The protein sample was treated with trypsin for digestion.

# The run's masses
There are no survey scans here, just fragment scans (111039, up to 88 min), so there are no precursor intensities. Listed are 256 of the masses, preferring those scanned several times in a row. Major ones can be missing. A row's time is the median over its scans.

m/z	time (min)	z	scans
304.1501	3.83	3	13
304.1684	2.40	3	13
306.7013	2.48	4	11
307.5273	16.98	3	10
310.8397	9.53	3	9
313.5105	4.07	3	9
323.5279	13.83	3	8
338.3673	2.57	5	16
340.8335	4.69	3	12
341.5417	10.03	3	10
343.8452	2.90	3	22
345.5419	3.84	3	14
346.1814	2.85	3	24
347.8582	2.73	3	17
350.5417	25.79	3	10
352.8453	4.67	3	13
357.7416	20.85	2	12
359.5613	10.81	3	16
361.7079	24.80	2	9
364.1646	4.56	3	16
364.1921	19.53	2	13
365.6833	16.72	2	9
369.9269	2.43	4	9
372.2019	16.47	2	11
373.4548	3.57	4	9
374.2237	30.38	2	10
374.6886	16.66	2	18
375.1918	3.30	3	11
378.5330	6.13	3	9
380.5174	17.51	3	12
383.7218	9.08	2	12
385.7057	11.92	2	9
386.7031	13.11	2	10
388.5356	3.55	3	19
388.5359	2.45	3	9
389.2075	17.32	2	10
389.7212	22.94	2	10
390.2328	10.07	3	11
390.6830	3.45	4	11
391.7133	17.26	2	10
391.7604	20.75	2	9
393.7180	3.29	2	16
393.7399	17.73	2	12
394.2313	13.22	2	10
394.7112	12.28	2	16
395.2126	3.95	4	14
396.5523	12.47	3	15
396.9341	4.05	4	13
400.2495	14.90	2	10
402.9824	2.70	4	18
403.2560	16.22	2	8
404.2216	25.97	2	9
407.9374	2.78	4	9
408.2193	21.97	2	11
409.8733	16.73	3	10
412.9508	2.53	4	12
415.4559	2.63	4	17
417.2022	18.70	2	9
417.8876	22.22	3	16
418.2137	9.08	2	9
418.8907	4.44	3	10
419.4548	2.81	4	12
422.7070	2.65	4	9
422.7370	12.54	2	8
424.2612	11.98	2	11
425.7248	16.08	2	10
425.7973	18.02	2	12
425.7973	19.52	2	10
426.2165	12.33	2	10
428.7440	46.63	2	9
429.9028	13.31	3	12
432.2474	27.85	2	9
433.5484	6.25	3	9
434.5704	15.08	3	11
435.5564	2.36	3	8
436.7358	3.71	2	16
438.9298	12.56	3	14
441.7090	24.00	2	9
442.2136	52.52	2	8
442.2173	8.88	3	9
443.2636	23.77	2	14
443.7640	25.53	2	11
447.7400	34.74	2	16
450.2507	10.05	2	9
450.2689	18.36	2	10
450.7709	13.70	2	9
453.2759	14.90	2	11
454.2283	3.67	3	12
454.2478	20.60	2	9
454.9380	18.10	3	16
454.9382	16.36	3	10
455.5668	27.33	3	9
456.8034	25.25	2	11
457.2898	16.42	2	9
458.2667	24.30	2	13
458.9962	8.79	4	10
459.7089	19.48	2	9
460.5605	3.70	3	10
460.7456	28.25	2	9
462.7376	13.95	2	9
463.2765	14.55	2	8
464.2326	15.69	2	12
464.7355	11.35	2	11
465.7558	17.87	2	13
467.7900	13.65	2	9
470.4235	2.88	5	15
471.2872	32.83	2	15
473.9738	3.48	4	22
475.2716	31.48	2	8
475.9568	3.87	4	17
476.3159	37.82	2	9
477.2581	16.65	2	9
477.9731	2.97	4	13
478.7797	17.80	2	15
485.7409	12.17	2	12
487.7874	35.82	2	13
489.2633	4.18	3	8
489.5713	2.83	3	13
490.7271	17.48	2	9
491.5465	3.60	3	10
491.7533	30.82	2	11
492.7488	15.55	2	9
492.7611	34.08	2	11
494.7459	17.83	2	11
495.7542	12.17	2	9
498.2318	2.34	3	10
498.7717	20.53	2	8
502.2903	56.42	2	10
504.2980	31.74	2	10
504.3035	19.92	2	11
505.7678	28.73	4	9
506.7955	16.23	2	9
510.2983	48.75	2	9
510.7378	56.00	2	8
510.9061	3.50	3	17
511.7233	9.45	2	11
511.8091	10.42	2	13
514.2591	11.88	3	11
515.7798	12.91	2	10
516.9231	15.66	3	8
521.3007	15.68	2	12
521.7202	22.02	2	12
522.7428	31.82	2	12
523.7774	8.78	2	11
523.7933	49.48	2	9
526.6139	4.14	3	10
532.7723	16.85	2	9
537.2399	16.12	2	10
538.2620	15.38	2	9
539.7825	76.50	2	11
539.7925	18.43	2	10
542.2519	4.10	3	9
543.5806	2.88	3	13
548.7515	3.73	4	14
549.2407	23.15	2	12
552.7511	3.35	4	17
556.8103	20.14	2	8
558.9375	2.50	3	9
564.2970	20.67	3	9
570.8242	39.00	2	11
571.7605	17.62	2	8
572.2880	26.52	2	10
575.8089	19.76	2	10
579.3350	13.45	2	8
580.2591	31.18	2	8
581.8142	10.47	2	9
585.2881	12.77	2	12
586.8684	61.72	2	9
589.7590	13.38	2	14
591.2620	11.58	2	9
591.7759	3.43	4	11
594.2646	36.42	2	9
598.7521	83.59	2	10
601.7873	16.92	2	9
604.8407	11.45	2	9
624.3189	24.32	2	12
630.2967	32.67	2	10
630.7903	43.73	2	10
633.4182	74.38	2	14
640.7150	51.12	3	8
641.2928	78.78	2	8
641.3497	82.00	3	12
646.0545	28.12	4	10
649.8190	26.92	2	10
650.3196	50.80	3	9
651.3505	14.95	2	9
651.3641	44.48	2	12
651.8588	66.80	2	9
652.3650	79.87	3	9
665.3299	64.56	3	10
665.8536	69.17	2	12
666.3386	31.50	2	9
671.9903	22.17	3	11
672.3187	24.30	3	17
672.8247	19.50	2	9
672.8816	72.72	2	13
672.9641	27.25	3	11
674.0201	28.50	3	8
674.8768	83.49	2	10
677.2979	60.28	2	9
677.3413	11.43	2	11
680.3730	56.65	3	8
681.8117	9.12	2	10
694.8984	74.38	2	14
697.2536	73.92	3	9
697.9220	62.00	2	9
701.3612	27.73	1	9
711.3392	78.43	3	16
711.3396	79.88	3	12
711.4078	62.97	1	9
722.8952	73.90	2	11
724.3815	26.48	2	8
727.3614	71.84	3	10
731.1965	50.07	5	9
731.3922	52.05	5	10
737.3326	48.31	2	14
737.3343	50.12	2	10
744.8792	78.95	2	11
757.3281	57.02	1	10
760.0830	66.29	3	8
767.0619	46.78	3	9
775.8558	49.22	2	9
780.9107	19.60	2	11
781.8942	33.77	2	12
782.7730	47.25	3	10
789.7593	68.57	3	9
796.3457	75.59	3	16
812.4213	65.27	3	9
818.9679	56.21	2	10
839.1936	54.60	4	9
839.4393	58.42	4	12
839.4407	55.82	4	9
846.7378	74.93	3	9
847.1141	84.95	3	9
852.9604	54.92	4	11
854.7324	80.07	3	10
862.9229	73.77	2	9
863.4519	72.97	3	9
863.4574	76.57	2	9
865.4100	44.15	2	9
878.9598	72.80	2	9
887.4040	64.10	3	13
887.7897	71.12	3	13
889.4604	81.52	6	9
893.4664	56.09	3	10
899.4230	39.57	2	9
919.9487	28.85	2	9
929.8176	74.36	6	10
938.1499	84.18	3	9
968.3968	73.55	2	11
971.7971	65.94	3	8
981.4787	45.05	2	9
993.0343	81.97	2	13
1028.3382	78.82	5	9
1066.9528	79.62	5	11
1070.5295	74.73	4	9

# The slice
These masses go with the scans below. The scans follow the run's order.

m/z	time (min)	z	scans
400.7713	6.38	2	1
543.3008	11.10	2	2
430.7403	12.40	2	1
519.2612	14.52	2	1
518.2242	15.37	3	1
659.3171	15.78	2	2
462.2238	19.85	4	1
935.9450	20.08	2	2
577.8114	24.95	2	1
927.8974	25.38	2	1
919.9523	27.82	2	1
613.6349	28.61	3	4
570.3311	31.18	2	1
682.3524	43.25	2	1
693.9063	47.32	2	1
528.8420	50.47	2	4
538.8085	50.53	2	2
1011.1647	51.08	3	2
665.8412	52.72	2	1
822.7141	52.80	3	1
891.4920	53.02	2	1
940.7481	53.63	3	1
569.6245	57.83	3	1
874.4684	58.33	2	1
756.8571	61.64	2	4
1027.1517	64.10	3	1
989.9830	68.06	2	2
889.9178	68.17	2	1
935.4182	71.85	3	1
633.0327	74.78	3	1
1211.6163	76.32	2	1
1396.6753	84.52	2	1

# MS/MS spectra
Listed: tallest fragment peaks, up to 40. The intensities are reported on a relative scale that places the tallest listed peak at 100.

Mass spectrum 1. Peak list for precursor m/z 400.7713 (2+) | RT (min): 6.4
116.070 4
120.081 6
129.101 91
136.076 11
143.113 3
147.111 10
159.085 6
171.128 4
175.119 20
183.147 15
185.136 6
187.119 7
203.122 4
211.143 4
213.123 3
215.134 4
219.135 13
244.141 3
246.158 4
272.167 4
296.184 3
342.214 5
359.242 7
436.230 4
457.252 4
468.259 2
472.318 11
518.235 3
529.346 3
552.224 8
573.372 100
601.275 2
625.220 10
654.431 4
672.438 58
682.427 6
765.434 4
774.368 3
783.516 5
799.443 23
Fragment matches:
- 175.119: y1
- 211.143: b2-NH3
- 246.158: y2
- 342.214: y3-NH3
- 359.242: y3
- 472.318: y4
- 573.372: y5
- 654.431: y6-H2O
- 672.438: y6
Candidate: KVTILAR
Estimated confidence: confident, 99%
Could also be: n/a

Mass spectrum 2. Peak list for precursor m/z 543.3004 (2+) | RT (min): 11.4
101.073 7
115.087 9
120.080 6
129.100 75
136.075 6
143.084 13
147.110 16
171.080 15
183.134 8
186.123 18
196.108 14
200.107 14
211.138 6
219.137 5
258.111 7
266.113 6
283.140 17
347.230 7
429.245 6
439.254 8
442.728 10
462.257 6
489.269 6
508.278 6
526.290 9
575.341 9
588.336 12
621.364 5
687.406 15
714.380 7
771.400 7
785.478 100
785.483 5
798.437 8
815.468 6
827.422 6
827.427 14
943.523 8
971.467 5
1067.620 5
Fragment matches:
- 115.087: a2
- 143.084: b2
- 489.269: y4
- 588.336: y5
- 687.406: y6
- 798.437: y7-NH3
- 815.468: y7
- 943.523: y9
Candidate: AAGAQVVDNLK
Estimated confidence: confident, 99%
Could also be: n/a

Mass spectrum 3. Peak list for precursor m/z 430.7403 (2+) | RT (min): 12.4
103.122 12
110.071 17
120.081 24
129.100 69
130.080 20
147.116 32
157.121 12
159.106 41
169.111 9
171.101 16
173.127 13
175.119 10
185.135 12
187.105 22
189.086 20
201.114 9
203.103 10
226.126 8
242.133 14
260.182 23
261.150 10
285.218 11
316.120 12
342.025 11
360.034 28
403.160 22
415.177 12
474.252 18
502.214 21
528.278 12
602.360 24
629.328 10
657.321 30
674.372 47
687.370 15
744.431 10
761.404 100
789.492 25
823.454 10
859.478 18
Fragment matches:
- 187.105: b2
- 502.214: b5
- 674.372: y6
- 761.404: y7
Candidate: VSAEDVIK
Estimated confidence: leaning, 80%
Could also be: n/a

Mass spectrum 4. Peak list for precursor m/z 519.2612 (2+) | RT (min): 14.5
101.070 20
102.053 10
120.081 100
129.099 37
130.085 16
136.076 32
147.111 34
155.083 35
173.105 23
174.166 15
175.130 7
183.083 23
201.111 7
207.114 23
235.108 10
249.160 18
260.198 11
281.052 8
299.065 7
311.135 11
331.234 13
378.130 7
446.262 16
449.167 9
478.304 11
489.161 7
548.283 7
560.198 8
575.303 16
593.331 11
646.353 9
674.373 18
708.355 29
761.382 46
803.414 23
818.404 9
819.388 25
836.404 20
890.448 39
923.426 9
Fragment matches:
- 120.081: imm(F)
- 130.085: y1-NH3
- 147.111: y1
- 207.114: a2
- 235.108: b2
- 446.262: y4
- 575.303: y5
- 674.373: y6
- 803.414: y7
- 890.448: y8
Candidate: FSEVEGLEK
Estimated confidence: confident, 98%
Could also be: n/a

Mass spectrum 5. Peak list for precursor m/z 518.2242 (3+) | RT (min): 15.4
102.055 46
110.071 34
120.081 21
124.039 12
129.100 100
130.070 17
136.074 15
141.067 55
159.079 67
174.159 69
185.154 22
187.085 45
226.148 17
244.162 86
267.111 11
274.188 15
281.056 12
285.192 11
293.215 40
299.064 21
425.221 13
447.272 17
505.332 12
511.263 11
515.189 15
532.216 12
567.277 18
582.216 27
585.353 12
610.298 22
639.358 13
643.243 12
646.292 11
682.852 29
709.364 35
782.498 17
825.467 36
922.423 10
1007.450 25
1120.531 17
Fragment matches:
- 102.055: imm(E)
- 110.071: imm(H)
- 120.081: imm(F)
- 515.189: b4
- 567.277: y5
- 643.243: b5
Candidate: HFDDQEDVDSFAK
Estimated confidence: fairly confident, 90%
Could also be: n/a

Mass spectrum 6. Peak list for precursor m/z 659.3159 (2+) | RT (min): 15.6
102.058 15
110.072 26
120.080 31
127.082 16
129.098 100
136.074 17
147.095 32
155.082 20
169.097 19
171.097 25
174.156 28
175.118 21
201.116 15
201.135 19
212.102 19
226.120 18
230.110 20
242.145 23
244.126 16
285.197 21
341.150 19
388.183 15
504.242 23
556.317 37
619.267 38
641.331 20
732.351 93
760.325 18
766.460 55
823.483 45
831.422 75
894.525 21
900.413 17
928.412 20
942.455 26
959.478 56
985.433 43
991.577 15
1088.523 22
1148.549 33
Fragment matches:
- 175.118: y1
- 212.102: b3-H2O
- 230.110: b3
- 341.150: b4-H2O
- 504.242: y4
- 619.267: y5
- 732.351: y6
- 831.422: y7
- 942.455: y8-NH3
- 959.478: y8
- 1088.523: y9
Candidate: GATEQVLDEAER
Estimated confidence: confident, 99%
Could also be: n/a
Further peaks fit a co-eluting peptide: SGDRGETGPAGPAGPIGPVGAR/3 at m/z 659.34, with y6 556.317, b8 760.325, y8 766.460, y9 823.483, b10 928.412, b11 985.433

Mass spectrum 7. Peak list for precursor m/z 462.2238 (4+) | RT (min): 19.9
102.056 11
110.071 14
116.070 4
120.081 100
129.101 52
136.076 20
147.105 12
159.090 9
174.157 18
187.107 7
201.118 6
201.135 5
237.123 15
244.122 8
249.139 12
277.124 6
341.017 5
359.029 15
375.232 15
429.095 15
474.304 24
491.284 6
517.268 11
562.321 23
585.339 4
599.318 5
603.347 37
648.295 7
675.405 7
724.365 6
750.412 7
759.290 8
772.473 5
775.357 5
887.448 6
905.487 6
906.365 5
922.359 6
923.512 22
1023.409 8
Fragment matches:
- 102.056: imm(E)
- 110.071: imm(H)
- 116.070: y2-NH3^2
- 120.081: imm(F)
- 129.101: y1-H2O
- 136.076: imm(Y)
- 237.123: a2
- 491.284: y4
- 562.321: y5
- 675.405: y6
- 1023.409: b8
Candidate: TYFHETDEFIADKTK with an M+1 precursor
Estimated confidence: fairly confident, 90%
Could also be: n/a

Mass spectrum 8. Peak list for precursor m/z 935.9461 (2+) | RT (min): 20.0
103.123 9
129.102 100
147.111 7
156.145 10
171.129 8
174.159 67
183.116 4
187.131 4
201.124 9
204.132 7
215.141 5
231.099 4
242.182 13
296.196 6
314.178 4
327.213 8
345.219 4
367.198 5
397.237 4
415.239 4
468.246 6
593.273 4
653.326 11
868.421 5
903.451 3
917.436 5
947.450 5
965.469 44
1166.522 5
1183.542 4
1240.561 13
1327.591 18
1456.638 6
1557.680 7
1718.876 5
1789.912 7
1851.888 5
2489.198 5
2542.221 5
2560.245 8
Fragment matches:
- 129.102: y1-H2O
- 147.111: y1
- 201.124: b2
- 204.132: y2
- 296.196: b3-H2O
- 367.198: y3
- 468.246: y4
- 653.326: y6
- 868.421: y8
- 947.450: y9-H2O
- 965.469: y9
- 1166.522: y10-NH3
- 1183.542: y10
- 1240.561: y11
- 1327.591: y12
- 1456.638: y13
- 1557.680: y14
Candidate: VTITESGW[Dioxidation]PSQGQTYGK
Estimated confidence: fairly confident, 90%
Could also be: n/a

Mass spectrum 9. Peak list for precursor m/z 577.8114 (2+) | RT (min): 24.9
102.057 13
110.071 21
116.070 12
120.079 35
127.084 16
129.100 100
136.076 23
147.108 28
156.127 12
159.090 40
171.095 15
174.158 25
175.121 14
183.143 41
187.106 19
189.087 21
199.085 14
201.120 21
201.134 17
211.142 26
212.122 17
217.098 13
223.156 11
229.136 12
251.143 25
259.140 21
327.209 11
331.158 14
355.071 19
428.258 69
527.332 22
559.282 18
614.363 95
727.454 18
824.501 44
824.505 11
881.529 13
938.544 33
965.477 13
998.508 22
Fragment matches:
- 175.121: y1
- 189.087: a2
- 428.258: y4
- 527.332: y5
- 614.363: y6
- 727.454: y7
- 824.501: y8
- 881.529: y9
- 938.544: y10
Candidate: DTGGPISVPVGR
Estimated confidence: confident, 99%
Could also be: n/a

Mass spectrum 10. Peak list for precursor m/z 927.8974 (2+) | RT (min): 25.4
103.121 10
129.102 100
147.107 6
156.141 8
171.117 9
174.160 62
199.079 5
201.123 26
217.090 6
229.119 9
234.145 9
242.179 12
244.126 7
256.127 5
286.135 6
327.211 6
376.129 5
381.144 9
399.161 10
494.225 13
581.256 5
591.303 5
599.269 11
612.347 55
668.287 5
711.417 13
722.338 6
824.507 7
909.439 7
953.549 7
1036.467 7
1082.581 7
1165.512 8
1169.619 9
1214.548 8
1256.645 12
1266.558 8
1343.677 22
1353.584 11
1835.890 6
Fragment matches: -
Candidate: unidentified

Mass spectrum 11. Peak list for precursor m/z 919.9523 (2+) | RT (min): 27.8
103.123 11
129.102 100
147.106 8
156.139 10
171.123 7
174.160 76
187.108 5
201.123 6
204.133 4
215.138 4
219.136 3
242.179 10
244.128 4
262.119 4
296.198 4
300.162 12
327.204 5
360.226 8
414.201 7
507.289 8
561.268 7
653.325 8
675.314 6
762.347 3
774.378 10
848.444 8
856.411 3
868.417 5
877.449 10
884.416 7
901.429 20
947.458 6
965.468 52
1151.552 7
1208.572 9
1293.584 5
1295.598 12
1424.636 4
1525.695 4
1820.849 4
Against scan 8, this peptide measures about 31.99 Da lighter. Recurring here: that scan's b2, y2, y6, y8 and y9. Moved by the same mass: scan 8's y10 to 1151.552, y11 to 1208.572, y12 to 1295.598, y13 to 1424.636, y14 to 1525.695.
Fragment matches:
- 129.102: y1-H2O
- 187.108: y2-NH3
- 201.123: b2
- 204.133: y2
- 296.198: b3-H2O
- 653.325: y6
- 856.411: b8-H2O
- 868.417: y8
- 947.458: y9-H2O
- 965.468: y9
- 1151.552: y10
- 1208.572: y11
- 1295.598: y12
- 1424.636: y13
- 1525.695: y14
Candidate: VTITESGWPSQGQTYGK
Estimated confidence: confident, 99%
Could also be: n/a

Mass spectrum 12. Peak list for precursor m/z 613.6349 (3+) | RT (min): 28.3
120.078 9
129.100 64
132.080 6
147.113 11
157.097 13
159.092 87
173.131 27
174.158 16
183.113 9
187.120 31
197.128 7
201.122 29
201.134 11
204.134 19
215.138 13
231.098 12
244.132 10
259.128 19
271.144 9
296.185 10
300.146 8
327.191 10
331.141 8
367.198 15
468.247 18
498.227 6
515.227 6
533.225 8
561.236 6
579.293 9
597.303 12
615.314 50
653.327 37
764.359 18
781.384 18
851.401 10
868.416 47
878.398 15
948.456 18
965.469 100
Same neutral mass as scan 11, in a different charge state and at about the same time. The peaks in common include that scan's b2, y2, y6, y8 and y9.
Fragment matches:
- 147.113: y1
- 159.092: imm(W)
- 173.131: a2
- 183.113: b2-H2O
- 197.128: int(TI-H2O)
- 201.122: b2
- 204.134: y2
- 215.138: int(TI)
- 231.098: int(TE)
- 331.141: int(SGW)
- 367.198: y3
- 468.247: y4
- 498.227: int(PSQGQ)
- 653.327: y6
- 764.359: y7-NH3
- 781.384: y7
- 868.416: y8
- 965.469: y9
Candidate: VTITESGWPSQGQTYGK
Estimated confidence: confident, 99%
Could also be: n/a

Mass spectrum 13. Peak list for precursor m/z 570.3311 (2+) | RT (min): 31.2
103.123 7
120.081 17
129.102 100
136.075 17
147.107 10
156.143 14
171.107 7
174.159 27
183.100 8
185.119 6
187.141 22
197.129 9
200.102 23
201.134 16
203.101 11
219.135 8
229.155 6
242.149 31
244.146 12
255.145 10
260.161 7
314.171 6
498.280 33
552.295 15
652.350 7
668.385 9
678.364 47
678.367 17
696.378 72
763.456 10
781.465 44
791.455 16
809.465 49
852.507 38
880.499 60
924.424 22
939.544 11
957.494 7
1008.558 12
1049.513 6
Fragment matches:
- 242.149: y2-H2O
- 260.161: y2
- 314.171: y3-NH3
- 498.280: b6
- 668.385: a8
- 678.367: b8-H2O
- 696.378: b8
- 781.465: a9
- 791.455: b9-H2O
- 809.465: b9
- 852.507: a10
- 880.499: b10
- 1008.558: b11
Candidate: RGGVGAPTIAQI
Estimated confidence: fairly confident, 90%
Could also be: n/a

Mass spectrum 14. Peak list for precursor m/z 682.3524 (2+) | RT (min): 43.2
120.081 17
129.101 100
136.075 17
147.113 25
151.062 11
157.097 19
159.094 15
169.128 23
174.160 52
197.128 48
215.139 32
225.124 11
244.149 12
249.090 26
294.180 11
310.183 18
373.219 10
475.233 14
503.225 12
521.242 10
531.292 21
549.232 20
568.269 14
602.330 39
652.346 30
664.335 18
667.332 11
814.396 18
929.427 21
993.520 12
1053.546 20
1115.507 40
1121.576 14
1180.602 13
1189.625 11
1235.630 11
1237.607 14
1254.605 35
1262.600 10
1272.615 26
Fragment matches:
- 120.081: imm(F)
- 129.101: y1-H2O
- 147.113: y1
- 215.139: a2
- 225.124: b2-H2O
- 294.180: y2
- 652.346: y6
- 993.520: y9
- 1121.576: y11
Candidate: ELGANNIGMVAFK
Estimated confidence: fairly confident, 90%
Could also be: n/a

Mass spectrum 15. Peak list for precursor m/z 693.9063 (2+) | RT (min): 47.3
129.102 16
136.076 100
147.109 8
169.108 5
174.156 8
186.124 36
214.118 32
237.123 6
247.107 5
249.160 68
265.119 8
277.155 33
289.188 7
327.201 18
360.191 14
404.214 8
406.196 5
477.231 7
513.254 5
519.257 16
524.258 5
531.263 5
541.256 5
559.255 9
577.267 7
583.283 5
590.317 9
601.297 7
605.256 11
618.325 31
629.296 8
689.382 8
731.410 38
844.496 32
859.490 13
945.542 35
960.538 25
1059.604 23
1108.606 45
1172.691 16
Fragment matches:
- 129.102: y1-H2O
- 186.124: a2
- 214.118: b2
- 327.201: b3
- 406.196: y4
- 477.231: y5
- 590.317: y6
- 689.382: y7
- 859.490: y9
- 960.538: y10
- 1059.604: y11
- 1172.691: y12
Candidate: NVIVTGIVLASDGK with an M+1 precursor
Estimated confidence: confident, 99%
Could also be: n/a

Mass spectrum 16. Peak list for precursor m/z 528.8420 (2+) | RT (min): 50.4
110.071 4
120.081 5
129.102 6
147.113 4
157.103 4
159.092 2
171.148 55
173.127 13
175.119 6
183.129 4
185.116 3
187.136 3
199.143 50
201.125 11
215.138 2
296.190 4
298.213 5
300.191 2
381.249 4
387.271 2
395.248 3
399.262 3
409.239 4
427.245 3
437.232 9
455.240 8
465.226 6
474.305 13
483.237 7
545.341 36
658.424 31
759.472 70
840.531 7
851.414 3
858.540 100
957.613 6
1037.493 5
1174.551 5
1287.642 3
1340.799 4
Fragment matches:
- 171.148: a2
- 173.127: int(VT-CO)
- 175.119: y1
- 199.143: b2
- 201.125: int(VT)
- 215.138: int(TL)
- 298.213: b3
- 300.191: int(VVT)
- 381.249: b4-H2O
- 387.271: y3
- 399.262: b4
- 474.305: y4
- 545.341: y5
- 658.424: y6
- 759.472: y7
- 840.531: y8-H2O
- 858.540: y8
- 957.613: y9
Candidate: VVVTLASVLR
Estimated confidence: confident, 99%
Could also be: n/a

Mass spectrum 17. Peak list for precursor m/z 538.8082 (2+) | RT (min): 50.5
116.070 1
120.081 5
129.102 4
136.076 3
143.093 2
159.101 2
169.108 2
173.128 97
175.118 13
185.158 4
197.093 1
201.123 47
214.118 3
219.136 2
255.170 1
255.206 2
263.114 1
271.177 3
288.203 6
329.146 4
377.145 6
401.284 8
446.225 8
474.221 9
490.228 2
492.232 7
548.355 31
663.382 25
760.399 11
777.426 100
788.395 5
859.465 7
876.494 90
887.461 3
Fragment matches:
- 120.081: imm(F)
- 173.128: a2
- 175.118: y1
- 201.123: b2
- 214.118: int(VN)
- 271.177: y2-NH3
- 288.203: y2
- 329.146: int(VND)
- 377.145: int(NDF)
- 401.284: y3
- 490.228: int(NDFI)
- 548.355: y4
- 663.382: y5
- 760.399: y6-NH3
- 777.426: y6
- 859.465: y7-NH3
- 876.494: y7
Candidate: SLVNDFIIR
Estimated confidence: confident, 99%
Could also be: n/a

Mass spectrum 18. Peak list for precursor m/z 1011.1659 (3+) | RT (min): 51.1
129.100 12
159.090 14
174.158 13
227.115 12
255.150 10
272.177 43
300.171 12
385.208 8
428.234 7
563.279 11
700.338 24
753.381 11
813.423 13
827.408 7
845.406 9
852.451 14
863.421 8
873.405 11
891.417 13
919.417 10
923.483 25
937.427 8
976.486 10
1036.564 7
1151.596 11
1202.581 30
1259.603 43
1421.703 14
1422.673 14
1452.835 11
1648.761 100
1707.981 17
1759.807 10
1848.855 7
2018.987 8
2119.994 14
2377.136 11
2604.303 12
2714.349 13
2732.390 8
Fragment matches:
- 159.090: imm(W)
- 272.177: a2
- 300.171: b2
- 428.234: b3
- 563.279: y5
- 700.338: y6
- 813.423: b8
- 976.486: y8
- 1202.581: y10
- 1259.603: y11
- 1422.673: y12
- 1648.761: y14
- 1759.807: y15-H2O
- 1848.855: y16
- 2119.994: y19
- 2377.136: y22
Candidate: WIQGGISAVTGIAEPEYGPEYIHTSAER
Estimated confidence: fairly confident, 90%
Could also be: n/a

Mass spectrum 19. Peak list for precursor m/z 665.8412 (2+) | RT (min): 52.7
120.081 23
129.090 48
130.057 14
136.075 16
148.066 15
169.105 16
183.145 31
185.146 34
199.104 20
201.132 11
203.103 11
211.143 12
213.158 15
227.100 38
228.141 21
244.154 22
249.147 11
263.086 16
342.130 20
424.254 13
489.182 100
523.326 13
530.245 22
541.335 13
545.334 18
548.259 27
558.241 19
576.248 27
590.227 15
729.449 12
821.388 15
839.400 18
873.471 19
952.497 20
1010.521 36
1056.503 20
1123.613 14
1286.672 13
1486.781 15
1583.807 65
Fragment matches:
- 263.086: y2
- 489.182: y4
- 523.326: b6-H2O
- 541.335: b6
- 590.227: y5
Candidate: GGLVTLVTTPEDE
Estimated confidence: fairly confident, 85%
Could also be: n/a
Further peaks fit a co-eluting peptide: AGAPLPAEYLHEDVELLR/3 at m/z 665.02, with y7 873.471, y8 1010.521, y9 1123.613, y10 1286.672, y13 1583.807

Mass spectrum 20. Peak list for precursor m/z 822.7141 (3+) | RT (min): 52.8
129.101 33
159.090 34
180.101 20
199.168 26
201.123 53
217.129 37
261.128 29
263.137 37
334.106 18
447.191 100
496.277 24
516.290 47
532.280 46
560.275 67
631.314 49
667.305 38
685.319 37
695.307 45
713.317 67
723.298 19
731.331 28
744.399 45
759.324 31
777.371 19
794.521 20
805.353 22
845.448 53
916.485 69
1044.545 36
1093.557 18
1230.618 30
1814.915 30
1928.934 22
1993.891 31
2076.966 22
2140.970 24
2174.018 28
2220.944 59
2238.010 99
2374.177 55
Fragment matches:
- 159.090: imm(W)
- 201.123: a2
- 516.290: y5
- 631.314: y6
- 685.319: b6-CH4SO
- 744.399: y7
- 845.448: y8
- 916.485: y9
- 1044.545: y10
- 1230.618: y11
- 1993.891: y17
- 2076.966: y18-CH4SO
- 2140.970: y18
- 2174.018: y19-CH4SO
- 2238.010: y19
Candidate: DLPFEM[Oxidation]DDEKWQATLDAGVNR
Estimated confidence: confident, 99%
Could also be: n/a

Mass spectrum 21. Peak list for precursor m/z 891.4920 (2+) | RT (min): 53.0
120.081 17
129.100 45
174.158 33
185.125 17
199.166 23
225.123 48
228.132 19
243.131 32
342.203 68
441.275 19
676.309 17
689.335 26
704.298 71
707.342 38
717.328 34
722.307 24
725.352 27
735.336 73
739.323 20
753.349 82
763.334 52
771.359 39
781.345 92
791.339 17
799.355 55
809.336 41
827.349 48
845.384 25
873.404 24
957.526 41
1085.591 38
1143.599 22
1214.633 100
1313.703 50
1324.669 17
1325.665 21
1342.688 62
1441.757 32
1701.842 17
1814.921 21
Fragment matches:
- 228.132: b3
- 1143.599: y10
- 1214.633: y11
- 1313.703: y12
Candidate: AGVQIVADDLTVTNPLR
Estimated confidence: leaning, 75%
Could also be: n/a

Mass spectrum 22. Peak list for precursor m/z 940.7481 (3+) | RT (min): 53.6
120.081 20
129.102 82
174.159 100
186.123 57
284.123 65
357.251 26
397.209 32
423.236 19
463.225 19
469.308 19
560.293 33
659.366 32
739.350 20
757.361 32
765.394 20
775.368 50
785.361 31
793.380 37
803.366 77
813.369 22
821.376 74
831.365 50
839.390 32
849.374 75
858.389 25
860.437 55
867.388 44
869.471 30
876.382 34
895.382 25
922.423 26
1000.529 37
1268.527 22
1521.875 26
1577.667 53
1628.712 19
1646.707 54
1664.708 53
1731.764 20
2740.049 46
Fragment matches:
- 120.081: imm(F)
- 423.236: y3
- 560.293: y4
- 659.366: y5
- 869.471: y7-NH3
- 1000.529: y8
Candidate: PSAEDGDEELEDGTEM[Oxidation]VNNIVHTFR
Estimated confidence: tentative, 50%
Could also be: P[Oxidation]SAEDGDEELEDGTEMVNNIVHTFR (doubtful, 5%)

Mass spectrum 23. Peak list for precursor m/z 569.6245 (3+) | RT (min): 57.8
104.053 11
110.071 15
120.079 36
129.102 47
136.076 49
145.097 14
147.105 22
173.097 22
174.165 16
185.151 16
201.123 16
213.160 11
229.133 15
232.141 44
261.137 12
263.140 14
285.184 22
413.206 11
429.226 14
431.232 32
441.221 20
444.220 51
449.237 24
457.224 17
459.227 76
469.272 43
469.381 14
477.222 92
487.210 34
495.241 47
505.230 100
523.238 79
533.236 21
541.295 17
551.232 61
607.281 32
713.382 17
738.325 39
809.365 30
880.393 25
Fragment matches:
- 104.053: imm(M)
- 136.076: imm(Y)
- 145.097: a2
- 232.141: y2
- 444.220: y4
- 607.281: y5
- 713.382: b8
- 738.325: y6
- 809.365: y7
- 880.393: y8
Candidate: TAVGIVGDIAAMYPDGR with an M+1 precursor
Estimated confidence: fairly confident, 90%
Could also be: n/a

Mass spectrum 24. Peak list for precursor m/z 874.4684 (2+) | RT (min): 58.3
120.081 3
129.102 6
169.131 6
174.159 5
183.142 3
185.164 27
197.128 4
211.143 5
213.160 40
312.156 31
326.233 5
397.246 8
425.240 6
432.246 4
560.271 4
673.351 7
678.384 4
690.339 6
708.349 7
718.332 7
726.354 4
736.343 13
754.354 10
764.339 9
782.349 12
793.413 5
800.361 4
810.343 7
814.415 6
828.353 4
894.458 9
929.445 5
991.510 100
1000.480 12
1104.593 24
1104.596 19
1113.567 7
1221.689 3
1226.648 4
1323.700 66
Fragment matches:
- 169.131: a2
- 197.128: b2
- 312.156: b3
- 397.246: a4
- 425.240: b4
- 814.415: y7
- 929.445: y8
- 1000.480: y9
- 1113.567: y10
- 1226.648: y11
- 1323.700: y12
Candidate: PVDIPLIADTNHSLSR
Estimated confidence: confident, 99%
Could also be: n/a

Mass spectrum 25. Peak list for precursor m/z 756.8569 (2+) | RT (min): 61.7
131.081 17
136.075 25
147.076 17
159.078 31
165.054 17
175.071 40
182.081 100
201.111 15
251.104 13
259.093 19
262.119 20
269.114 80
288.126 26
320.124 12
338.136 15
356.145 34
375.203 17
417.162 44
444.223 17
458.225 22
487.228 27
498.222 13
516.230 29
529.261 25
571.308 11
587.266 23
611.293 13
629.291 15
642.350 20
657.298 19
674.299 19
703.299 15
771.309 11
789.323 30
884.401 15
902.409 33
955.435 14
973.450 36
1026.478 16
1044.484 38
Fragment matches:
- 131.081: a2
- 136.075: imm(Y)
- 147.076: int(SS-CO)
- 159.078: b2
- 175.071: int(SS)
- 182.081: y1
- 251.104: y2-H2O
- 259.093: int(EE)
- 269.114: y2
- 338.136: y3-H2O
- 356.145: y3
- 417.162: b4
- 498.222: b5-H2O
- 516.230: b5
- 587.266: b6
- 674.299: b7
- 771.309: b8-H2O
- 789.323: b8
- 884.401: b9-H2O
- 902.409: b9
- 955.435: b10-H2O
- 973.450: b10
- 1026.478: b11-H2O
- 1044.484: b11
Candidate: SAEEVASDIAALSSY
Estimated confidence: confident, 99%
Could also be: n/a

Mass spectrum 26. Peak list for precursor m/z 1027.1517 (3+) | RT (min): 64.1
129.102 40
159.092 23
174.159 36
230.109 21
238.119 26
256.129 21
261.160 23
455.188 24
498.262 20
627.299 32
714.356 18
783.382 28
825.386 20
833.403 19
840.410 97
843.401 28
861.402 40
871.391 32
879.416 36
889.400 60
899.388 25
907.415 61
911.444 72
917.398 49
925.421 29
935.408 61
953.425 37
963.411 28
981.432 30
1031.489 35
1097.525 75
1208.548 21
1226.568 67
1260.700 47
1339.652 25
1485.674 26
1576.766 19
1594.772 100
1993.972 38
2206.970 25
Fragment matches:
- 129.102: y1-H2O
- 159.092: imm(W)
- 238.119: int(PGT-H2O)
- 256.129: int(PGT)
- 261.160: b2
- 455.188: int(PDNQ)
- 627.299: y5
- 714.356: b6-NH3
- 783.382: y7
- 840.410: y8
- 911.444: y9
- 1031.489: b10
- 1097.525: y10
- 1208.548: y11-H2O
- 1226.568: y11
- 1339.652: y12
- 1485.674: b14
- 1576.766: y15-H2O
- 1594.772: y15
Candidate: IFIGNWAGGDPDNQPGTIEWAGGVTDYTK
Estimated confidence: fairly confident, 90%
Could also be: n/a

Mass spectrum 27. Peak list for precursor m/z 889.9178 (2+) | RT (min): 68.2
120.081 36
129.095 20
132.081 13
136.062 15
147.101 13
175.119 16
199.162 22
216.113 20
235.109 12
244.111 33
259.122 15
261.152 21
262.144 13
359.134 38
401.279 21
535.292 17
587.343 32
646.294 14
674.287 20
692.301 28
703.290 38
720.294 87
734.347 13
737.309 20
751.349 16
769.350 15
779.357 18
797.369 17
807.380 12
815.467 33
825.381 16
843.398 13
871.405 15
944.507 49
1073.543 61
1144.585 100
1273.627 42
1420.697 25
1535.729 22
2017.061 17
Fragment matches:
- 120.081: imm(F)
- 175.119: y1
- 216.113: a2
- 244.111: b2
- 359.134: b3
- 401.279: y3
- 587.343: y5
- 815.467: y7
- 944.507: y8
- 1073.543: y9
- 1144.585: y10
- 1273.627: y11
- 1420.697: y12
- 1535.729: y13
Candidate: GWDFEAEELDADLLR
Estimated confidence: confident, 99%
Could also be: n/a

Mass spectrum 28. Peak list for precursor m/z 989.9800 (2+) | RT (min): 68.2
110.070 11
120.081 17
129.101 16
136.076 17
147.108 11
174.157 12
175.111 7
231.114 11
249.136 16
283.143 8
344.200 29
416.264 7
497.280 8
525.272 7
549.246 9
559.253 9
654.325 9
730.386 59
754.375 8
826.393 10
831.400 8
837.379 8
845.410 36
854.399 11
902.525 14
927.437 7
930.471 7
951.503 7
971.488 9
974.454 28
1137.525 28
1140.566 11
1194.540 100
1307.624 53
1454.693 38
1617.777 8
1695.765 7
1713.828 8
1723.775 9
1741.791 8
Fragment matches:
- 120.081: imm(F)
- 136.076: imm(Y)
- 231.114: b2-H2O
- 344.200: b3-H2O
- 416.264: y4
- 497.280: a4
- 525.272: b4
- 654.325: y12^2
- 730.386: y7
- 845.410: y8
- 974.454: y9
- 1137.525: y10
- 1194.540: y11
- 1307.624: y12
- 1454.693: y13
- 1617.777: y14
- 1713.828: y15-NH3
Candidate: FTLYFLGYEN[Deamidated]GQEGIAR
Estimated confidence: confident, 99%
Could also be: n/a

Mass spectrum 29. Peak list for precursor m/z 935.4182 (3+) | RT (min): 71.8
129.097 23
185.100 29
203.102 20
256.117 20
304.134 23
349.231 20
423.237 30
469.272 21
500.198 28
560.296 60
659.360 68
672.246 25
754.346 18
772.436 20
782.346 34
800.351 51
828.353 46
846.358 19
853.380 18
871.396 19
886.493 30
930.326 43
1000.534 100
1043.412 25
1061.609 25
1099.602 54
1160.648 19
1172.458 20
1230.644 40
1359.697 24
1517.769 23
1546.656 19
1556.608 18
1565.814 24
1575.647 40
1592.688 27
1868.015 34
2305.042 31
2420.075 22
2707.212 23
Fragment matches:
- 423.237: y3
- 500.198: b5
- 560.296: y4
- 659.360: y5
- 672.246: b7
- 772.436: y6
- 886.493: y7
- 930.326: b9
- 1000.534: y8
- 1043.412: b10
- 1099.602: y9
- 1172.458: b11
- 1230.644: y10
- 1359.697: y11
- 1517.769: y13
- 1556.608: b15-H2O
- 2305.042: y20
- 2420.075: y21
- 2707.212: y24
Candidate: PSAEDGDEELEDGTEMVNNIVHTFR
Estimated confidence: confident, 99%
Could also be: n/a

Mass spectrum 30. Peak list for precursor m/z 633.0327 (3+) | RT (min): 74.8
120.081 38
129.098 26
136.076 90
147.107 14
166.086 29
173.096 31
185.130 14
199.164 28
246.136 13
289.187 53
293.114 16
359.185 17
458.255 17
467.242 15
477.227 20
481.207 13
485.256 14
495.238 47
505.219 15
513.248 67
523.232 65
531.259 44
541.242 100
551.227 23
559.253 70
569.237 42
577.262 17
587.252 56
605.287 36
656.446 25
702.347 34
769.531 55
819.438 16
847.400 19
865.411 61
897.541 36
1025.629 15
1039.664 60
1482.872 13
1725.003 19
Fragment matches:
- 897.541: y8
- 1025.629: y9
- 1482.872: y13
- 1725.003: y15
Candidate: TAEIMNLVKPIIDNVVK
Estimated confidence: fairly confident, 90%
Could also be: n/a

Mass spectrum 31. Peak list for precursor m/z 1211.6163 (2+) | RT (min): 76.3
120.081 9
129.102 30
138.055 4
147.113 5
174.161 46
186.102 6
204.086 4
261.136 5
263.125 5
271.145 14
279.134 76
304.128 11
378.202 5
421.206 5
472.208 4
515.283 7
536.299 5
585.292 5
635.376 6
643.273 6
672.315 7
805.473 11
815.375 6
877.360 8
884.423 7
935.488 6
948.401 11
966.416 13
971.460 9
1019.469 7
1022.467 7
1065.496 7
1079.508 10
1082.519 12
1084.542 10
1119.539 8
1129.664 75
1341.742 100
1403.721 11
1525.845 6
Fragment matches:
- 120.081: imm(F)
- 129.102: y1-H2O
- 147.113: y1
- 304.128: b3-H2O
- 421.206: b4
- 536.299: y4
- 635.376: y5
- 805.473: y7
- 877.360: b8-H2O
- 948.401: b9-H2O
- 966.416: b9
- 1079.508: b10
- 1129.664: y11
- 1341.742: y13
- 1525.845: y15
Candidate: ASYVEDTEAIPDPGAVGLVEFLK with an M+2 precursor
Estimated confidence: fairly confident, 90%
Could also be: n/a

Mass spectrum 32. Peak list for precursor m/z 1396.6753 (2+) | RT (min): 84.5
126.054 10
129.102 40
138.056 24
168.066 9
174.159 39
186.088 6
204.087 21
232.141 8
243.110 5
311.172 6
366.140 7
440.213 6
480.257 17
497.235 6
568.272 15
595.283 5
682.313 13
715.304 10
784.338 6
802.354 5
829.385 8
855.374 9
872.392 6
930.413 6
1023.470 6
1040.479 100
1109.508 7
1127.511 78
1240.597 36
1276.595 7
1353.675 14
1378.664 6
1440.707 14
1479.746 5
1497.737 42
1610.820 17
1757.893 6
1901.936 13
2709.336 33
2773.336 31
Fragment matches:
- 186.088: b2
- 232.141: y2
- 243.110: b3
- 440.213: b5-NH3
- 480.257: y4
- 497.235: b6-NH3
- 568.272: b7-NH3
- 595.283: y5
- 682.313: y6
- 715.304: b8-NH3
- 829.385: y7
- 872.392: b10-H2O
- 1040.479: y9
- 1109.508: y10-H2O
- 1127.511: y10
- 1240.597: y11
- 1276.595: b14-H2O
- 1353.675: y12
- 1440.707: y13
- 1497.737: y14
- 1610.820: y15
- 1757.893: y16
- 1901.936: y18
Candidate: QGGITGAM[Oxidation]SAGSFLGSLLSPNFSDTFGR with an M+1 precursor
Estimated confidence: confident, 99%
Could also be: n/a

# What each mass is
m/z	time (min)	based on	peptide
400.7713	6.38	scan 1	KVTILAR
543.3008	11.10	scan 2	AAGAQVVDNLK
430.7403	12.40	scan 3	VSAEDVIK (uncertain)
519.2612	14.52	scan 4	FSEVEGLEK
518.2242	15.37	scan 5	HFDDQEDVDSFAK
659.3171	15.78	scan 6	GATEQVLDEAER
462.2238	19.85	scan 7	TYFHETDEFIADKTK with an M+1 precursor
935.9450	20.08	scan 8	VTITESGW[Dioxidation]PSQGQTYGK
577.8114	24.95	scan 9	DTGGPISVPVGR
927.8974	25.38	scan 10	unlabelled
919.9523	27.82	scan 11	VTITESGWPSQGQTYGK
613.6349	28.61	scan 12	VTITESGWPSQGQTYGK
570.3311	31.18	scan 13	RGGVGAPTIAQI
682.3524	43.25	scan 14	ELGANNIGMVAFK
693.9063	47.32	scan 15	NVIVTGIVLASDGK with an M+1 precursor
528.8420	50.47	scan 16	VVVTLASVLR
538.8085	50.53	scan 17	SLVNDFIIR
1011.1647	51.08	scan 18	WIQGGISAVTGIAEPEYGPEYIHTSAER
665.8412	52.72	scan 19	GGLVTLVTTPEDE
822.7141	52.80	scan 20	DLPFEM[Oxidation]DDEKWQATLDAGVNR
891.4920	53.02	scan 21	AGVQIVADDLTVTNPLR (uncertain)
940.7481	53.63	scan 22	PSAEDGDEELEDGTEM[Oxidation]VNNIVHTFR (uncertain)
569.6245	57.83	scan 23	TAVGIVGDIAAMYPDGR with an M+1 precursor
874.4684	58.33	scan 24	PVDIPLIADTNHSLSR
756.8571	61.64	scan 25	SAEEVASDIAALSSY
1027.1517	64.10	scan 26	IFIGNWAGGDPDNQPGTIEWAGGVTDYTK
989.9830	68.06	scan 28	FTLYFLGYEN[Deamidated]GQEGIAR
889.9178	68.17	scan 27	GWDFEAEELDADLLR
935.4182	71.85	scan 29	PSAEDGDEELEDGTEMVNNIVHTFR
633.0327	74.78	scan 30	TAEIMNLVKPIIDNVVK
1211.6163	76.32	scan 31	ASYVEDTEAIPDPGAVGLVEFLK with an M+2 precursor
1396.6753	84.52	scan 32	QGGITGAM[Oxidation]SAGSFLGSLLSPNFSDTFGR with an M+1 precursor